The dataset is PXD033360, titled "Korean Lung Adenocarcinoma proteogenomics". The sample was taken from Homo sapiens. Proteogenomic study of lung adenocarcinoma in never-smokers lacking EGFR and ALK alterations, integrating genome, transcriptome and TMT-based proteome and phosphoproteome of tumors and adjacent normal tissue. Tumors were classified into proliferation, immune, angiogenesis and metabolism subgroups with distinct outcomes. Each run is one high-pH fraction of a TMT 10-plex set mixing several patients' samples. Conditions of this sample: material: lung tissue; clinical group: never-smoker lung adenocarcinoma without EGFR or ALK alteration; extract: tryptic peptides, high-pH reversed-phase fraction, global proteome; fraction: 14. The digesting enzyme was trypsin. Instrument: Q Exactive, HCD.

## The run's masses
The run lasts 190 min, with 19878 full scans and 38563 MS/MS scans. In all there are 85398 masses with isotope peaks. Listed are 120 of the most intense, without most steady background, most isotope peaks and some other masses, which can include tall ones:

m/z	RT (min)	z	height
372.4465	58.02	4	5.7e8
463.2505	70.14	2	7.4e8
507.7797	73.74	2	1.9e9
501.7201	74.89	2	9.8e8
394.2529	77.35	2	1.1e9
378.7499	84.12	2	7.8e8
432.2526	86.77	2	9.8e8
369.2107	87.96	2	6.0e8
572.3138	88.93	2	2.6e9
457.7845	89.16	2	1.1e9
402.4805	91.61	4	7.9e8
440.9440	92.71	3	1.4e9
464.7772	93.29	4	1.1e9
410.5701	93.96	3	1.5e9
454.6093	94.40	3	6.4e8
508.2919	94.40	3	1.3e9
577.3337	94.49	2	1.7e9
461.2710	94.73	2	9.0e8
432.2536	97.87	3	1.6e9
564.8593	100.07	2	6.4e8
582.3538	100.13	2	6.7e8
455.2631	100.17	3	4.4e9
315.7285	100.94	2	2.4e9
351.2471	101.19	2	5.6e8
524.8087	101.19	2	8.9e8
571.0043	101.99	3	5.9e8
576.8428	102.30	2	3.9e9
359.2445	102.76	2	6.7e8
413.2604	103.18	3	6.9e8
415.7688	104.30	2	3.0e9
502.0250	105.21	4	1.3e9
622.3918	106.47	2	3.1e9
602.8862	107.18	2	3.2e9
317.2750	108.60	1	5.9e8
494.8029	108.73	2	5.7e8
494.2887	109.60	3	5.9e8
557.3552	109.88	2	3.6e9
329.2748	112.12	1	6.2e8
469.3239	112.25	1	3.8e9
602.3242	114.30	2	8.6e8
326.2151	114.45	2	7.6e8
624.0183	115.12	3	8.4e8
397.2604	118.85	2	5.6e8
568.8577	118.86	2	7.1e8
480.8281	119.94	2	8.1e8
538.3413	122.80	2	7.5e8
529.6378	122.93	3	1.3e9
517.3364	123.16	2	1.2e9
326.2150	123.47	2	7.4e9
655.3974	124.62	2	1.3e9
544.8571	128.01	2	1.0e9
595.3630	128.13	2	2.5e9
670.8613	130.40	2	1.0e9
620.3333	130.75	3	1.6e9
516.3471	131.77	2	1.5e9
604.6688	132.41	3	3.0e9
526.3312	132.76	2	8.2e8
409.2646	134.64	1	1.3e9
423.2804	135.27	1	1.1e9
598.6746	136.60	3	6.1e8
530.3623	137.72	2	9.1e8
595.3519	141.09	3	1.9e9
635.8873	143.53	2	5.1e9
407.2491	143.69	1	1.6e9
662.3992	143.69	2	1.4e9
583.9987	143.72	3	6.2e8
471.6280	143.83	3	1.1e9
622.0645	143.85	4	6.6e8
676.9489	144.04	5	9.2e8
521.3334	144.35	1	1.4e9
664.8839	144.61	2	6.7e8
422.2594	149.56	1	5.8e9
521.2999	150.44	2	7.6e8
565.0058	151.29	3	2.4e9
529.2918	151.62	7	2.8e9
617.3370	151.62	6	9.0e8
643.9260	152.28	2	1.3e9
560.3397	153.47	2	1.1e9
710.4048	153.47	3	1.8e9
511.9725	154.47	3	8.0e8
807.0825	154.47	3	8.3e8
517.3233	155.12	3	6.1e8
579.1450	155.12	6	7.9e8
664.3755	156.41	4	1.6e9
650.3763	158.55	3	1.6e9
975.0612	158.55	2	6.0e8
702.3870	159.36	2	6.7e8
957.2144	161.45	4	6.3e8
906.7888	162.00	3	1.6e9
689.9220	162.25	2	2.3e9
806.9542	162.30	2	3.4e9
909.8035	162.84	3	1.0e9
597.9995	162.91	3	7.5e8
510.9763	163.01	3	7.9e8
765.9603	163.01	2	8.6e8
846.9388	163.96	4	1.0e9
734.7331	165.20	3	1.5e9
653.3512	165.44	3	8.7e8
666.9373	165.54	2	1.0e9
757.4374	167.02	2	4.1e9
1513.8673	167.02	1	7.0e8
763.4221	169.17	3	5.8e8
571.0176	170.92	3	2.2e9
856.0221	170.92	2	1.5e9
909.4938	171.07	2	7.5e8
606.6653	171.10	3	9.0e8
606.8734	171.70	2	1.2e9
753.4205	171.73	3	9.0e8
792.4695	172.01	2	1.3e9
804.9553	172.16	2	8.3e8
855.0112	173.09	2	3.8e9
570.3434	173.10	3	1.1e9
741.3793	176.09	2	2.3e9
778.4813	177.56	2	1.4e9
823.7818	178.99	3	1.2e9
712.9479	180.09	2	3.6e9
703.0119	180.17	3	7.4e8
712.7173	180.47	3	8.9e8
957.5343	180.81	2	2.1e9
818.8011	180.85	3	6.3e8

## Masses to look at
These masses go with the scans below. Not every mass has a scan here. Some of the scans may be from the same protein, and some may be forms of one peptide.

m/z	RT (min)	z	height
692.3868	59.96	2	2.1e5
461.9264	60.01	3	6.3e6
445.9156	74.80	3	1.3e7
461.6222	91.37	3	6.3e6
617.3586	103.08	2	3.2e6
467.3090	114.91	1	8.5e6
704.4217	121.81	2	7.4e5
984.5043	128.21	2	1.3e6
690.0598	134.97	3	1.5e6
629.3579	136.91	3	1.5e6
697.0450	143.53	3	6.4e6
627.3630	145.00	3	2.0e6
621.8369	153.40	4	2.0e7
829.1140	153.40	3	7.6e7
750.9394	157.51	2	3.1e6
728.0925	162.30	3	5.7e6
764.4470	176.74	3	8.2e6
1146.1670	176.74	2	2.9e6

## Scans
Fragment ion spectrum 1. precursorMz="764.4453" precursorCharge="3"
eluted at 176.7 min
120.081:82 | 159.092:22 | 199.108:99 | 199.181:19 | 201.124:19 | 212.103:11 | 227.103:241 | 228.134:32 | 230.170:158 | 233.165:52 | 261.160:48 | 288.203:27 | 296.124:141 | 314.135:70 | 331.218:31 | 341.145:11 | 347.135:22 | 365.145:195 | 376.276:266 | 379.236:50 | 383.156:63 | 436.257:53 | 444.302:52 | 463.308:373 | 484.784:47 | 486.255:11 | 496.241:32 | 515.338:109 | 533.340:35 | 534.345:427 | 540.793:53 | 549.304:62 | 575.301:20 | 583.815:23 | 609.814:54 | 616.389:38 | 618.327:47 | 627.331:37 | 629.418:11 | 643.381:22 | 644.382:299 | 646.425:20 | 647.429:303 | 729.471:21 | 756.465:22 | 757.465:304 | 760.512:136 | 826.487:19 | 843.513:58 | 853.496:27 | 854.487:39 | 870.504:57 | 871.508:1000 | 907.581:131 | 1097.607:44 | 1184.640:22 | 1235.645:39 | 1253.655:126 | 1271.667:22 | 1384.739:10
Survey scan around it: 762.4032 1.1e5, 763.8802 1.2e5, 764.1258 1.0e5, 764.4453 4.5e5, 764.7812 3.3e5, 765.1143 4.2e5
Explained peaks:
376.28 y1
463.31 y2
534.35 y3
647.43 y4
760.51 y5
907.58 y6
331.22 b1
444.30 b2
515.34 b3
644.38 b4
757.47 b5
871.51 b6
1097.61 b8
1184.64 b9
1271.67 b10
629.42 y4-H2O
853.50 b6-H2O
854.49 b6-NH3
1253.66 b10-H2O
616.39 a4
729.47 a5
843.51 a6
199.11 int(PE-CO)
201.12 int(SL)
212.10 int(NP)
227.10 int(PE)
228.13 int(LN)
233.17 int(LF-CO)
261.16 int(LF)
296.12 int(PES-H2O)
314.14 int(PES)
341.15 int(NPE)
120.08 immonium F
230.17 intact tag
Match: [TMT6plex]-TLAQ[Deamidated]LNPESSLFIIASK[TMT6plex] (almost certain, 99%)
From: Glucose-6-phosphate isomerase (GPI, P06744)

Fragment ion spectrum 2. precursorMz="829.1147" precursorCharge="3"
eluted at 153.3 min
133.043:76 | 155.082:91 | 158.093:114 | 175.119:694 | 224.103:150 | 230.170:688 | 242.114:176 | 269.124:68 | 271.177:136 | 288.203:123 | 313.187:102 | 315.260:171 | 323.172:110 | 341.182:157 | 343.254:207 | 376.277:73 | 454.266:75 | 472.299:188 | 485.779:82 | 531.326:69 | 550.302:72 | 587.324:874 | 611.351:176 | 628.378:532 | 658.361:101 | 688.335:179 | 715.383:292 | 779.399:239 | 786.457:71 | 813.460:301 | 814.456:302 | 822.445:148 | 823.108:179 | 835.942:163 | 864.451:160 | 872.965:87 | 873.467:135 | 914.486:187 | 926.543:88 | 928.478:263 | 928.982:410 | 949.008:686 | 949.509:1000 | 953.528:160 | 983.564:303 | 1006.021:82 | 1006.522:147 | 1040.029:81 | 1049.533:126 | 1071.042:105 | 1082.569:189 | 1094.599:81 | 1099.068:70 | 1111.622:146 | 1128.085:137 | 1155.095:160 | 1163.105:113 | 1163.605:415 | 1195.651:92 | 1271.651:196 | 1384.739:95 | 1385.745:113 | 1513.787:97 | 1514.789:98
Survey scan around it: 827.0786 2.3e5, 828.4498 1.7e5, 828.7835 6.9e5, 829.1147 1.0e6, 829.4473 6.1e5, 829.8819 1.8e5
Explained peaks:
175.12 y1
288.20 y2
531.33 y5
628.38 y6
813.46 y8
926.54 y9
983.56 y10
1111.62 y11
1271.65 y12
1384.74 y13
1513.79 y14
949.01 y18^2
1006.52 y19^2
1071.04 y20^2
343.25 b1
472.30 b2
587.32 b3
658.36 b4
715.38 b5
814.46 b6
485.78 b7^2
550.30 b8^2
779.40 b12^2
835.94 b13^2
864.45 b14^2
928.48 b15^2
158.09 y1-NH3
271.18 y2-NH3
611.35 y6-NH3
1094.60 y11-NH3
953.53 b7-NH3
1082.57 b8-NH3
1195.65 b9-NH3
1040.03 b18-H2O^2
315.26 a1
786.46 a6
822.45 precursor-H2O^3
155.08 int(PG)
224.10 int(PGS-H2O)
242.11 int(PGS)
341.18 int(PGSV)
454.27 int(PGSVL)
133.04 immonium C(cam)
230.17 intact tag
928.98 b15^2 iso1
949.51 y18^2 iso1
1385.75 y13 iso1
1514.79 y14 iso1
Match: [TMT6plex]-LEDAGVRELC[Carbamidomethyl]QGLGQPGSVLR picked at isotope +2 (almost certain, 99%)
From: Ribonuclease inhibitor (RNH1, P13489)

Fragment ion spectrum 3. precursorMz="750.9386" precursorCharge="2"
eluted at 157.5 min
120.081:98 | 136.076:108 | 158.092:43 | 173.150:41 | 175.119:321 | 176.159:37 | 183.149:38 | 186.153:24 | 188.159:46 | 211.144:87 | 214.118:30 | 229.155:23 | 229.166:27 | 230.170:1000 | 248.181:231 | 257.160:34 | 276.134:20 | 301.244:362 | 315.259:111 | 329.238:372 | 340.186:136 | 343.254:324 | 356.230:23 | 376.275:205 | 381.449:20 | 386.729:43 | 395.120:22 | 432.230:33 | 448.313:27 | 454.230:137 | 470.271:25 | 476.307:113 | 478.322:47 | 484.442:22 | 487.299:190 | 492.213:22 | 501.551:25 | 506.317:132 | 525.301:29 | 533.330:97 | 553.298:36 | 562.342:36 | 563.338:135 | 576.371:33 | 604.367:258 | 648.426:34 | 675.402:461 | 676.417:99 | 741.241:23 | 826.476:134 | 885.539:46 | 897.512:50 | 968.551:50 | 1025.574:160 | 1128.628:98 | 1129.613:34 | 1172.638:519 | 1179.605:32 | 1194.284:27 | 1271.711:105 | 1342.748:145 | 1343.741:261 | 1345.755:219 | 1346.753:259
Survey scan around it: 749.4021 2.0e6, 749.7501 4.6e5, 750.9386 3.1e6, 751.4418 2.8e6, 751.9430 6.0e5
Explained peaks:
175.12 y1
487.30 y4
826.48 y7
897.51 y8
968.55 y9
1025.57 y10
1172.64 y11
329.24 b1
476.31 b2
533.33 b3
604.37 b4
675.40 b5
885.54 b7
1128.63 b9
158.09 y1-NH3
257.16 y2-NH3
356.23 y3-NH3
470.27 y4-NH3
301.24 a1
448.31 a2
576.37 a4
183.15 int(PL-CO)
211.14 int(PL)
214.12 int(NV)
276.13 int(FGA)
340.19 int(PLE)
454.23 int(PLEN)
553.30 int(PLENV)
120.08 immonium F
230.17 intact tag
Match: [TMT6plex]-VFGAAPLENVVR (almost certain, 99%)
From: Nuclear respiratory factor 1 (NRF1, Q16656)

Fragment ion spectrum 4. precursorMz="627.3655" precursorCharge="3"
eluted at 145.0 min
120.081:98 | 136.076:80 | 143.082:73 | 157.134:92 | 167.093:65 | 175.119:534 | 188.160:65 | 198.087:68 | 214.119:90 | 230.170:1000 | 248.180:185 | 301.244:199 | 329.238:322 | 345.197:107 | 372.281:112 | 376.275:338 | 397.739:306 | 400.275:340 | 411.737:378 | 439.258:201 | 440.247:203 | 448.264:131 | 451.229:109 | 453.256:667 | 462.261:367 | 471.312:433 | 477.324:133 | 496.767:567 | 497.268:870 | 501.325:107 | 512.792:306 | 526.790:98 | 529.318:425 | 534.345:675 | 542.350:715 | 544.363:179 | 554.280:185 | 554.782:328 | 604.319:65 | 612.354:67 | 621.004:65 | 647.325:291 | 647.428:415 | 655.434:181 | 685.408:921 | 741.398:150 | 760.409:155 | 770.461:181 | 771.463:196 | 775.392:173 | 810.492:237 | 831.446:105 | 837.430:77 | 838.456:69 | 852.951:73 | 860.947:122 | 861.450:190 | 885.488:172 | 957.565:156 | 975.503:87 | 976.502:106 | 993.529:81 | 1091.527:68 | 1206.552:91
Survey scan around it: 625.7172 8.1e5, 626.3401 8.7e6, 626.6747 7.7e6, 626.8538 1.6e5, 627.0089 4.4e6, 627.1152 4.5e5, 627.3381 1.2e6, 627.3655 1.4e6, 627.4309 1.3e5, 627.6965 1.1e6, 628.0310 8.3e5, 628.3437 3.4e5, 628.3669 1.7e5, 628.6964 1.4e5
Explained peaks:
376.28 y1
477.32 y2
534.35 y3
647.43 y4
810.49 y5
957.57 y6
400.28 b2
529.32 b3
685.41 b5
411.74 b6^2
462.26 b7^2
453.26 b7-H2O^2
526.79 b8-H2O^2
372.28 a2
501.33 a3
120.08 immonium F
136.08 immonium Y
230.17 intact tag
Match: [TMT6plex]-GIEVGHTFYLGTK[TMT6plex] (highly likely, 90%)
From: Probable proline--tRNA ligase, mitochondrial (PARS2, Q7L3T8)
Probably mixed in: [TMT6plex]-VAAALDDGSALGRFER [z=3] - y1 175.12, y3 451.23, b3 471.31, b4 542.35, b5 655.43, b6 770.46, b7 885.49

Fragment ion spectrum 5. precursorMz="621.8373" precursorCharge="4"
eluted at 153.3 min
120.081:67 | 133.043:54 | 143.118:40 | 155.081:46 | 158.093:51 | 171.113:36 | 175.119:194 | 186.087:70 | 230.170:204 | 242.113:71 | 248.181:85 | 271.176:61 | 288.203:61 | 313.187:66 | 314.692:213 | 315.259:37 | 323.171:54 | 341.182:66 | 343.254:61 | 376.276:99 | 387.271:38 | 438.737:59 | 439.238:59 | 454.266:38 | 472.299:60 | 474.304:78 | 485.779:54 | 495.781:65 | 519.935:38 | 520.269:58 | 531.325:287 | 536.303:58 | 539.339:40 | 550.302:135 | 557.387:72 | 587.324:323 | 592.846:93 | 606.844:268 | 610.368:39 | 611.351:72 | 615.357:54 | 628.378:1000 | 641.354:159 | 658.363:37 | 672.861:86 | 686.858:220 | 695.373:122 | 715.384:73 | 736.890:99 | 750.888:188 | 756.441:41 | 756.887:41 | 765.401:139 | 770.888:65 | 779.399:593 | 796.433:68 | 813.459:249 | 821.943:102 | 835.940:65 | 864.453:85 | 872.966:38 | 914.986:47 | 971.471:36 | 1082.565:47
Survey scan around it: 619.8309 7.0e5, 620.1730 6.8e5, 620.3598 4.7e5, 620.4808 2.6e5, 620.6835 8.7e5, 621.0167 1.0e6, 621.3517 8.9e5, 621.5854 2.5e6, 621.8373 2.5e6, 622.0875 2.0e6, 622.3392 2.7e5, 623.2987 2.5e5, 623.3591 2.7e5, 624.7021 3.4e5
Explained peaks:
175.12 y1
288.20 y2
387.27 y3
474.30 y4
531.33 y5
628.38 y6
314.69 y6^2
756.44 y7
813.46 y8
343.25 b1
472.30 b2
587.32 b3
658.36 b4
715.38 b5
485.78 b7^2
550.30 b8^2
606.84 b9^2
686.86 b10^2
750.89 b11^2
779.40 b12^2
835.94 b13^2
864.45 b14^2
158.09 y1-NH3
271.18 y2-NH3
610.37 y6-H2O
611.35 y6-NH3
796.43 b6-H2O
1082.57 b8-NH3
770.89 b12-NH3^2
315.26 a1
143.12 int(GL-CO)
155.08 int(PG)
171.11 int(GL)
186.09 int(QG)
242.11 int(PGS)
341.18 int(PGSV)
454.27 int(PGSVL)
133.04 immonium C(cam)
230.17 intact tag
Match: [TMT6plex]-LEDAGVRELC[Carbamidomethyl]QGLGQPGSVLR picked at isotope +1 (almost certain, 99%)
From: Ribonuclease inhibitor (RNH1, P13489)

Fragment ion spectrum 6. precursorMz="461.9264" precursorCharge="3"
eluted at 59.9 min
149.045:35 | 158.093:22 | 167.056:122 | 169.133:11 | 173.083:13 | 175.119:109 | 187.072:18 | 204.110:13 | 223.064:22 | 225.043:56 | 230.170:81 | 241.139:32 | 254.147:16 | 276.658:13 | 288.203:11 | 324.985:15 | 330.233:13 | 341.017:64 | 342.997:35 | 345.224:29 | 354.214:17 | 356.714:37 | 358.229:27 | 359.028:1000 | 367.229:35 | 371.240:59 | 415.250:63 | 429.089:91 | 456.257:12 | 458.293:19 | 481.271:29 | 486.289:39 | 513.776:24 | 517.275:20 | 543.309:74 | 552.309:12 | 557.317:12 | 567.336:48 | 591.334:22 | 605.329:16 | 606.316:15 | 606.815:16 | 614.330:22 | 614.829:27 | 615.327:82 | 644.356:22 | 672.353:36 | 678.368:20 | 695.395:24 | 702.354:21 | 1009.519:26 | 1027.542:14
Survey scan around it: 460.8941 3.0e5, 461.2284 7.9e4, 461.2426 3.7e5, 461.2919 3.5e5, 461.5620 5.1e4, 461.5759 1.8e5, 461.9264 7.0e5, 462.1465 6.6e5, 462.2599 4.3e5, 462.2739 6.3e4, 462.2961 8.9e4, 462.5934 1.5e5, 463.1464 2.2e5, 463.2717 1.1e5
Explained peaks:
175.12 y1
371.24 y3
356.71 y6^2
513.78 y10^2
358.23 b1
415.25 b2
486.29 b3
543.31 b4
672.35 b5
605.33 b10^2
158.09 y1-NH3
354.21 y3-NH3
567.34 y5-NH3
695.40 y6-NH3
1009.52 y10-NH3
330.23 a1
458.29 a3
644.36 a5
230.17 intact tag
Match: [TMT6plex]-QGAGEQGRPVR (almost certain, 99%)
From: Y-box-binding protein 1 (YBX1, P67809)

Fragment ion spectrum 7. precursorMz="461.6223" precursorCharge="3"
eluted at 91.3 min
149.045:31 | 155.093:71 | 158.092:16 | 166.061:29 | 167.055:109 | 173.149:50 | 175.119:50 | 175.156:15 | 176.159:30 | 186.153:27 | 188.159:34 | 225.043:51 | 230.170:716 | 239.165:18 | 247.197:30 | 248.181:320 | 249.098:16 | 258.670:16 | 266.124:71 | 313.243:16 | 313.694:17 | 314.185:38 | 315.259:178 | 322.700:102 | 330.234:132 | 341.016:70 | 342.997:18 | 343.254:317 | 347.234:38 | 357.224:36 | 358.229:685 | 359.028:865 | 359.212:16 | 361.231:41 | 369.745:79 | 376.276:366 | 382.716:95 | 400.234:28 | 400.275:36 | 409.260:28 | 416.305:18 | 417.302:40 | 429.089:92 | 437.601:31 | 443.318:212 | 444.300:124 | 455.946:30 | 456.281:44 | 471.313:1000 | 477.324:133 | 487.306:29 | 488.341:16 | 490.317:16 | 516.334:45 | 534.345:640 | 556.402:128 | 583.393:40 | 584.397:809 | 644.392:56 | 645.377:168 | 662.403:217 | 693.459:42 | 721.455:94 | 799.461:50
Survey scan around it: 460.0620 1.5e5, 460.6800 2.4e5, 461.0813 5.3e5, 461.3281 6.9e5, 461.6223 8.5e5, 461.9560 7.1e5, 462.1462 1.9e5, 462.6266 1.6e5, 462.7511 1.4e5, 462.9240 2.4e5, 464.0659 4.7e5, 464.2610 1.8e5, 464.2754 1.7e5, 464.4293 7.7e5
Explained peaks:
376.28 y1
477.32 y2
239.17 y2^2
534.35 y3
662.40 y4
799.46 y5
400.23 y5^2
358.23 b1
471.31 b2
584.40 b3
721.46 b4
361.23 b4^2
516.33 y3-H2O
258.67 y3-H2O^2
644.39 y4-H2O
645.38 y4-NH3
322.70 y4-H2O^2
330.23 a1
443.32 a2
556.40 a3
693.46 a4
455.95 precursor-NH3^3
266.12 int(HQ)
230.17 intact tag
456.28 precursor-NH3^3 iso1
Match: [TMT6plex]-QLIHQGTK[TMT6plex] (almost certain, 99%)
From: Glucose-6-phosphate isomerase (GPI, P06744)

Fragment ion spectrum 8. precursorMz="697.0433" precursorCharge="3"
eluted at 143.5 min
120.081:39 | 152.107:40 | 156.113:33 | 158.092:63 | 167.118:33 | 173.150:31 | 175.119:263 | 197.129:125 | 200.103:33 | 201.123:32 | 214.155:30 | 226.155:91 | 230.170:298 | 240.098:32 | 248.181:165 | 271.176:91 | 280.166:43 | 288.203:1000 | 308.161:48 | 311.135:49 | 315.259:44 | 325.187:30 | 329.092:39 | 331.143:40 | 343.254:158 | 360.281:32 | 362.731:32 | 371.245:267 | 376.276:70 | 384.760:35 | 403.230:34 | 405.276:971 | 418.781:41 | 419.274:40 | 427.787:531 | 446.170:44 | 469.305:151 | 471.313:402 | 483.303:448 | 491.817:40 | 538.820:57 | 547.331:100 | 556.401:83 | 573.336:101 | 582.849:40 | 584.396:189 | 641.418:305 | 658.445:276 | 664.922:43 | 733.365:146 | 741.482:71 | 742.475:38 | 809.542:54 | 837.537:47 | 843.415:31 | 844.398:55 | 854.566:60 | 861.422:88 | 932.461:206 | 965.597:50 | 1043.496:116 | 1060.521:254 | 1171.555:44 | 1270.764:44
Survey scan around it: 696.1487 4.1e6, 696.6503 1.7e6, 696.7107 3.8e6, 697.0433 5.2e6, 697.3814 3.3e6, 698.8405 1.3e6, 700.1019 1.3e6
Explained peaks:
175.12 y1
288.20 y2
403.23 y3
573.34 y5
733.37 y6
861.42 y7
932.46 y8
1060.52 y9
343.25 b1
471.31 b2
584.40 b3
641.42 b4
158.09 y1-NH3
271.18 y2-NH3
843.42 y7-H2O
844.40 y7-NH3
1043.50 y9-NH3
1171.56 y10-NH3
837.54 b6-CH4SO
965.60 b7-CH4SO
315.26 a1
556.40 a3
200.10 int(QA)
331.14 int(C[Carbamidomethyl]GL)
446.17 int(C[Carbamidomethyl]GLD)
230.17 intact tag
Match: [TMT6plex]-LQLGM[Oxidation]LQQAQC[Carbamidomethyl]GLDLR (almost certain, 99%)
From: Sushi repeat-containing protein SRPX (SRPX, P78539)

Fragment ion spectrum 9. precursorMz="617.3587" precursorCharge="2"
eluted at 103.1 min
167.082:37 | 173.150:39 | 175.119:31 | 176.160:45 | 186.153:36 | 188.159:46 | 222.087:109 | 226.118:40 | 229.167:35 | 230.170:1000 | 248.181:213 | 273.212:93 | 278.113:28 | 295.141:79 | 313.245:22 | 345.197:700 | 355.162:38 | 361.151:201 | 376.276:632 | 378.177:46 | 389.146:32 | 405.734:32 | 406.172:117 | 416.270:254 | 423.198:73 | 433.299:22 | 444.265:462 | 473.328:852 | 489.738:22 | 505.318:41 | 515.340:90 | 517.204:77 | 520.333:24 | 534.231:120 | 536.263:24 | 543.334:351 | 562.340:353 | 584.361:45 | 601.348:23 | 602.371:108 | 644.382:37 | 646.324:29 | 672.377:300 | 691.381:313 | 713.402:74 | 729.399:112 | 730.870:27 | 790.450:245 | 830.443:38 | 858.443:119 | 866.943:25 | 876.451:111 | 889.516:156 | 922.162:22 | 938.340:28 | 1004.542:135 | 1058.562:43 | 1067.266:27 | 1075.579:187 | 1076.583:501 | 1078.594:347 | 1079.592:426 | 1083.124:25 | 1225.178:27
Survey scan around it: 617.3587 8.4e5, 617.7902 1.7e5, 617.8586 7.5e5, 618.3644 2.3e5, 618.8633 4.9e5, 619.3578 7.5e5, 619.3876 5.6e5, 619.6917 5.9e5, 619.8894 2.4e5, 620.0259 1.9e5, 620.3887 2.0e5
Explained peaks:
376.28 y1
505.32 y2
562.34 y3
691.38 y4
790.45 y5
889.52 y6
345.20 b1
444.27 b2
543.33 b3
672.38 b4
729.40 b5
858.44 b6
416.27 a2
515.34 a3
644.38 a4
830.44 a6
230.17 intact tag
Match: [TMT6plex]-DVVEGEK[TMT6plex] (almost certain, 99%)
From: Y-box-binding protein 1 (YBX1, P67809) (or a close relative)

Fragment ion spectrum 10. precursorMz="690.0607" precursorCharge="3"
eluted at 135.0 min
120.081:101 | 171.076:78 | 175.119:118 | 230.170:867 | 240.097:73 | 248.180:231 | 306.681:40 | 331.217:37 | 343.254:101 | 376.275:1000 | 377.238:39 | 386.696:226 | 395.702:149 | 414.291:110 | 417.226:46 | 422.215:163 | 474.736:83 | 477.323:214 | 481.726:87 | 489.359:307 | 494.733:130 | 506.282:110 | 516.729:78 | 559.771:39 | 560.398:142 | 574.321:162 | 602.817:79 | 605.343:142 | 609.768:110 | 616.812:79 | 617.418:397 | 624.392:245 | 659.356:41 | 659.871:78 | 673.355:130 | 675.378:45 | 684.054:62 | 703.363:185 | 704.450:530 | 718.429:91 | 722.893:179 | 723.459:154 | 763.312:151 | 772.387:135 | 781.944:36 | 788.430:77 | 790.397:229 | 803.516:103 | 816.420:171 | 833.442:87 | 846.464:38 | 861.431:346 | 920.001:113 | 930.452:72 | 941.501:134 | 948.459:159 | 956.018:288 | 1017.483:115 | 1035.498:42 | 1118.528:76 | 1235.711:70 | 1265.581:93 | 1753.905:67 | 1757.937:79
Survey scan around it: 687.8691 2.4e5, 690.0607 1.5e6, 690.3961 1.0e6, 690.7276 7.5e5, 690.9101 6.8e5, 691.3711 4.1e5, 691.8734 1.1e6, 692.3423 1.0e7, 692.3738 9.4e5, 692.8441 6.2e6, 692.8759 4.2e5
Explained peaks:
376.28 y1
477.32 y2
624.39 y3
723.46 y4
1235.71 y9
781.94 y12^2
846.46 y13^2
377.24 b1
506.28 b2
833.44 b5
417.23 b5^2
616.81 b9^2
673.36 b10^2
722.89 b11^2
816.42 b5-NH3
684.05 precursor-H2O^3
120.08 immonium F
230.17 intact tag
Match: [TMT6plex]-FEGNRPTNSIVFTK[TMT6plex] (almost certain, 99%)
From: Glucose-6-phosphate isomerase (GPI, P06744)

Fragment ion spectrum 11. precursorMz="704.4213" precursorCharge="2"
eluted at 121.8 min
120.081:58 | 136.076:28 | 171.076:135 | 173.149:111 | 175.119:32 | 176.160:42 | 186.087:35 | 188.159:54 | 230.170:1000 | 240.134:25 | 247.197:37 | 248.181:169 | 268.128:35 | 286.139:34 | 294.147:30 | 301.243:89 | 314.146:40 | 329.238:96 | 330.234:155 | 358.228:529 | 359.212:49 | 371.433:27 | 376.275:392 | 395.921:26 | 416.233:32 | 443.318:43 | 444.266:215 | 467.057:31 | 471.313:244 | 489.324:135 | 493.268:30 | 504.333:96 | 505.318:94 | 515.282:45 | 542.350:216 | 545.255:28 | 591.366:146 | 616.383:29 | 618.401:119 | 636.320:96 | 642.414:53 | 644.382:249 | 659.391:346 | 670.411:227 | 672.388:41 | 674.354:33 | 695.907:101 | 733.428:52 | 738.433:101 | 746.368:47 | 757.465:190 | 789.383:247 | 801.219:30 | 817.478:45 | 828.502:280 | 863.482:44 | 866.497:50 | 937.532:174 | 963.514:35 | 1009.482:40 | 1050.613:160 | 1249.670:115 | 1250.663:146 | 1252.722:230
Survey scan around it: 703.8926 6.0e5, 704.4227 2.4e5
Explained peaks:
376.28 y1
504.33 y2
591.37 y3
738.43 y4
866.50 y5
937.53 y6
1050.61 y7
358.23 b1
471.31 b2
542.35 b3
670.41 b4
817.48 b5
330.23 a1
443.32 a2
642.41 a4
695.91 precursor-NH3^2
120.08 immonium F
230.17 intact tag
Match: [TMT6plex]-QIAQFSQK[TMT6plex] (almost certain, 99%)
From: Pyridine nucleotide-disulfide oxidoreductase domain-containing protein 2 (PYROXD2, Q8N2H3)
Probably mixed in: [TMT6plex]-VDTEDIEK[TMT6plex] [z=2] - b2 444.27, y2 505.32, y3 618.40, b4 674.35, y4 733.43, b5 789.38, y6 963.51

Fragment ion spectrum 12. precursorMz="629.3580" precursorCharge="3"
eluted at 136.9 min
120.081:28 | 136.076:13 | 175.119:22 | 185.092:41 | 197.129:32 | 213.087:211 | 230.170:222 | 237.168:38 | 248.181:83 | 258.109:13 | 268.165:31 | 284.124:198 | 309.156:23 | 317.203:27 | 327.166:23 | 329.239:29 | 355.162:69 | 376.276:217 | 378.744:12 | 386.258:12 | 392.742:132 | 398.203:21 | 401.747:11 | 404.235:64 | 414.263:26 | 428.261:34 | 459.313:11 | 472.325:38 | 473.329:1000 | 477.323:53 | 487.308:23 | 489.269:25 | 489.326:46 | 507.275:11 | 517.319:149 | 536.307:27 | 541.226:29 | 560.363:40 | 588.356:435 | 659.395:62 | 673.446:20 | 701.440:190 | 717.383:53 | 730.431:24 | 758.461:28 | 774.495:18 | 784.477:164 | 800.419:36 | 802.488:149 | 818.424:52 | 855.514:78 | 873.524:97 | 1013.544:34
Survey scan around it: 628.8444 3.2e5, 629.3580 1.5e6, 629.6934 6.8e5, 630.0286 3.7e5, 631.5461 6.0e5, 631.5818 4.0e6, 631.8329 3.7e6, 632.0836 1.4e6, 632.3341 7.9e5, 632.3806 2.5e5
Explained peaks:
376.28 y1
473.33 y2
237.17 y2^2
659.40 y4
730.43 y5
1013.54 y8
507.28 y8^2
317.20 b1
404.24 b2
517.32 b3
588.36 b4
701.44 b5
802.49 b6
873.52 b7
784.48 b6-H2O
855.51 b7-H2O
489.33 a3
560.36 a4
673.45 a5
774.50 a6
185.09 int(PD-CO)
213.09 int(PD)
258.11 int(DAA)
284.12 int(APD)
355.16 int(APDA)
541.23 int(PDAAAD)
230.17 intact tag
Match: [TMT6plex]-SSIALTAPDAAADPK[TMT6plex] (almost certain, 99%)
From: AT-rich interactive domain-containing protein 1B (ARID1B, Q8NFD5)

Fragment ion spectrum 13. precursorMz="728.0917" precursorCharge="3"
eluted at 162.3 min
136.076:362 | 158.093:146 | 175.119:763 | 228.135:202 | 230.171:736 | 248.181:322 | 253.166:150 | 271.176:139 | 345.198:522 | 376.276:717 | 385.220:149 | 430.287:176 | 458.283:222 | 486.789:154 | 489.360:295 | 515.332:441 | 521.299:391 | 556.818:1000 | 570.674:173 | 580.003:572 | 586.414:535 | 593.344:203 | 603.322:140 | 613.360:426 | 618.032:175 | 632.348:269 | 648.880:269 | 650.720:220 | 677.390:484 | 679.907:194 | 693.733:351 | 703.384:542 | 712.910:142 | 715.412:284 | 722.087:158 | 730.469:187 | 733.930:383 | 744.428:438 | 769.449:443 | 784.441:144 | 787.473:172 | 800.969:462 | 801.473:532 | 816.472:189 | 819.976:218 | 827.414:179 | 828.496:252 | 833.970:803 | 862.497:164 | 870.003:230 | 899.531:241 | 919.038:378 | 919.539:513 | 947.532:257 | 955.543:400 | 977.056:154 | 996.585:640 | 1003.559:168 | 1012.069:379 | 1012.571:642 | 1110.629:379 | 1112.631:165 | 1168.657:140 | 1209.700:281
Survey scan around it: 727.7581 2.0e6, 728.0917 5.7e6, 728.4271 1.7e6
Explained peaks:
175.12 y1
515.33 y4
715.41 y6
828.50 y7
899.53 y8
996.59 y9
1110.63 y10
1209.70 y11
862.50 y16^2
919.04 y17^2
345.20 b1
458.28 b2
632.35 b4
703.38 b5
816.47 b6
486.79 b7^2
593.34 b9^2
677.39 b11^2
733.93 b12^2
769.45 b13^2
833.97 b14^2
947.53 b16^2
158.09 y1-NH3
271.18 y2-NH3
385.22 y3-NH3
955.54 b7-NH3
1168.66 b9-NH3
430.29 a2
722.09 precursor-NH3^3
228.14 int(LN)
230.17 intact tag
919.54 y17^2 iso1
Match: [TMT6plex]-DISSALRVNPALAELNLR picked at isotope +1 (almost certain, 99%)
From: Ribonuclease inhibitor (RNH1, P13489)

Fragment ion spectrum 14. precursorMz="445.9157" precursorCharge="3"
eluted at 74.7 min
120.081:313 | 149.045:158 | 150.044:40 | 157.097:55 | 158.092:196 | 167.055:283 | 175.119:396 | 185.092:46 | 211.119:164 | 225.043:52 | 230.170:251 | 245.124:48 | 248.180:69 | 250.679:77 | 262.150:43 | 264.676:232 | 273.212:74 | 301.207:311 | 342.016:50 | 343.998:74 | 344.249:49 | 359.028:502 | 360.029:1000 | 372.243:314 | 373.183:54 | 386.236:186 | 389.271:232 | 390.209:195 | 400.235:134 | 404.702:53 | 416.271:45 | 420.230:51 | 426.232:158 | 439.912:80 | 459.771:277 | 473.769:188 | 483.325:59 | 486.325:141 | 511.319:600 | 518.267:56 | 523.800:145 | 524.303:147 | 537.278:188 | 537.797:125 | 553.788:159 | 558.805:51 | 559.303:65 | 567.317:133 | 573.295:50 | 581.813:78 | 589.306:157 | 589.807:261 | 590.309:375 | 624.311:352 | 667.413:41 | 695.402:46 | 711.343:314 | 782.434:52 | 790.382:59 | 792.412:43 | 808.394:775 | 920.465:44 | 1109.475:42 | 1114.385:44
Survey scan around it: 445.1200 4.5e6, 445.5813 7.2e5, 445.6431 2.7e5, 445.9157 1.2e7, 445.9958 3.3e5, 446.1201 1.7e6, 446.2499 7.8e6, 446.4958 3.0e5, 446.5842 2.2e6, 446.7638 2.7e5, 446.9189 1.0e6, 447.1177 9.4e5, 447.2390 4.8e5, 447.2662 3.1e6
Explained peaks:
175.12 y1
262.15 y2
390.21 y3
537.28 y4
624.31 y5
711.34 y6
808.39 y7
404.70 y7^2
518.27 y9^2
301.21 b1
372.24 b2
264.68 b3^2
400.24 b6^2
473.77 b7^2
537.80 b8^2
158.09 y1-NH3
245.12 y2-NH3
373.18 y3-NH3
790.38 y7-H2O
511.32 b3-NH3
695.40 b5-NH3
782.43 b6-NH3
273.21 a1
344.25 a2
439.91 precursor-H2O^3
157.10 int(PS-CO)
185.09 int(PS)
120.08 immonium F
230.17 intact tag
Match: [TMT6plex]-AARPSSFQSR (almost certain, 99%)
From: Opioid growth factor receptor (OGFR, Q9NZT2)

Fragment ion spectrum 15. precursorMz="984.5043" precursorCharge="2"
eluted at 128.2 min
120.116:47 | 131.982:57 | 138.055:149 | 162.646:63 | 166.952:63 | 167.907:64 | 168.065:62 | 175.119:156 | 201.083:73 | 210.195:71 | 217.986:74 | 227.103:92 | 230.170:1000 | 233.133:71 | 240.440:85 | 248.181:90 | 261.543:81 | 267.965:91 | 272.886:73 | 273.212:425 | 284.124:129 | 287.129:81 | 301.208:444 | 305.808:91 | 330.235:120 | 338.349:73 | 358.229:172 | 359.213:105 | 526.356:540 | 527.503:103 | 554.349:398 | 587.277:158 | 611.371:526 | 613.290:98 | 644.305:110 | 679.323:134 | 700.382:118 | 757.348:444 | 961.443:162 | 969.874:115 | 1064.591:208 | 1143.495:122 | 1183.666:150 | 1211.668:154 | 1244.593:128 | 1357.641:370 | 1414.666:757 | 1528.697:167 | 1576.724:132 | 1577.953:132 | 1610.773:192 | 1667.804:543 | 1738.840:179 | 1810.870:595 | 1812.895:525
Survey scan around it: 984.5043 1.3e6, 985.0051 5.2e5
Explained peaks:
175.12 y1
587.28 y5
644.31 y6
757.35 y7
961.44 y9
1244.59 y12
1357.64 y13
679.32 y13^2
1414.67 y14
1610.77 y16
1667.80 y17
301.21 b1
358.23 b2
554.35 b4
611.37 b5
1064.59 b10
1211.67 b11
273.21 a1
330.24 a2
526.36 a4
1183.67 a11
227.10 int(P[Oxidation]P[Oxidation])
284.12 int(GP[Oxidation]P[Oxidation])
230.17 intact tag
Match: [TMT6plex]-AGPVGP[Oxidation]P[Oxidation]GLGFP[Oxidation]GP[Oxidation]P[Oxidation]GER (more likely than not, 75%); else none of these (less likely, 25%)
From: Collagen alpha-4(IV) chain (COL4A4, P53420), if the peptide is right

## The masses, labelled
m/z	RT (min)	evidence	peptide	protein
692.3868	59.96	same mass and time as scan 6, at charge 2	[TMT6plex]-QGAGEQGRPVR	YBX1
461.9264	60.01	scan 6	[TMT6plex]-QGAGEQGRPVR	YBX1
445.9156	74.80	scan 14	[TMT6plex]-AARPSSFQSR	OGFR
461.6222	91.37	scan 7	[TMT6plex]-QLIHQGTK[TMT6plex]	GPI
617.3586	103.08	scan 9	[TMT6plex]-DVVEGEK[TMT6plex]	YBX1 (or a close relative)
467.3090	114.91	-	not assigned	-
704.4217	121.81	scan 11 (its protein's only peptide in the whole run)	[TMT6plex]-QIAQFSQK[TMT6plex]	PYROXD2 (rests on one peptide)
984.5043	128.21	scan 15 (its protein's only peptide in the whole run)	[TMT6plex]-AGPVGP[Oxidation]P[Oxidation]GLGFP[Oxidation]GP[Oxidation]P[Oxidation]GER (uncertain)	COL4A4, if the peptide is right (rests on one peptide)
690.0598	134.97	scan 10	[TMT6plex]-FEGNRPTNSIVFTK[TMT6plex]	GPI
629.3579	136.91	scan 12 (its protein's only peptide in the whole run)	[TMT6plex]-SSIALTAPDAAADPK[TMT6plex]	ARID1B (rests on one peptide)
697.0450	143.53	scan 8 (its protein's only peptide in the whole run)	[TMT6plex]-LQLGM[Oxidation]LQQAQC[Carbamidomethyl]GLDLR	SRPX (rests on one peptide)
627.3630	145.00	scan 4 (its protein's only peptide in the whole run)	[TMT6plex]-GIEVGHTFYLGTK[TMT6plex]	PARS2 (rests on one peptide)
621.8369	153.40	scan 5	[TMT6plex]-LEDAGVRELC[Carbamidomethyl]QGLGQPGSVLR picked at isotope +1	RNH1
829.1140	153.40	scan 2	[TMT6plex]-LEDAGVRELC[Carbamidomethyl]QGLGQPGSVLR picked at isotope +2	RNH1
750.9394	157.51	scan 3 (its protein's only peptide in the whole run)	[TMT6plex]-VFGAAPLENVVR	NRF1 (rests on one peptide)
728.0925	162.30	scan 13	[TMT6plex]-DISSALRVNPALAELNLR picked at isotope +1	RNH1
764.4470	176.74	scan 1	[TMT6plex]-TLAQ[Deamidated]LNPESSLFIIASK[TMT6plex]	GPI
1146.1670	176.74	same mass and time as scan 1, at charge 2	[TMT6plex]-TLAQ[Deamidated]LNPESSLFIIASK[TMT6plex]	GPI

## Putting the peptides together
- Scans 1, 7 and 10: 3 peptides of Glucose-6-phosphate isomerase (GPI, P06744). These scans cover residues 195-211, 393-400 and 468-481 of its 558 residues.
- Scans 2, 5 and 13: 2 peptides of Ribonuclease inhibitor (RNH1, P13489). These scans cover residues 47-64 and 353-373 of its 461 residues.
- Scans 6 and 9: 2 peptides of Y-box-binding protein 1 (YBX1, P67809). These scans cover residues 112-118 and 224-234 of its 324 residues. 1 of the peptides could also come from a close relative.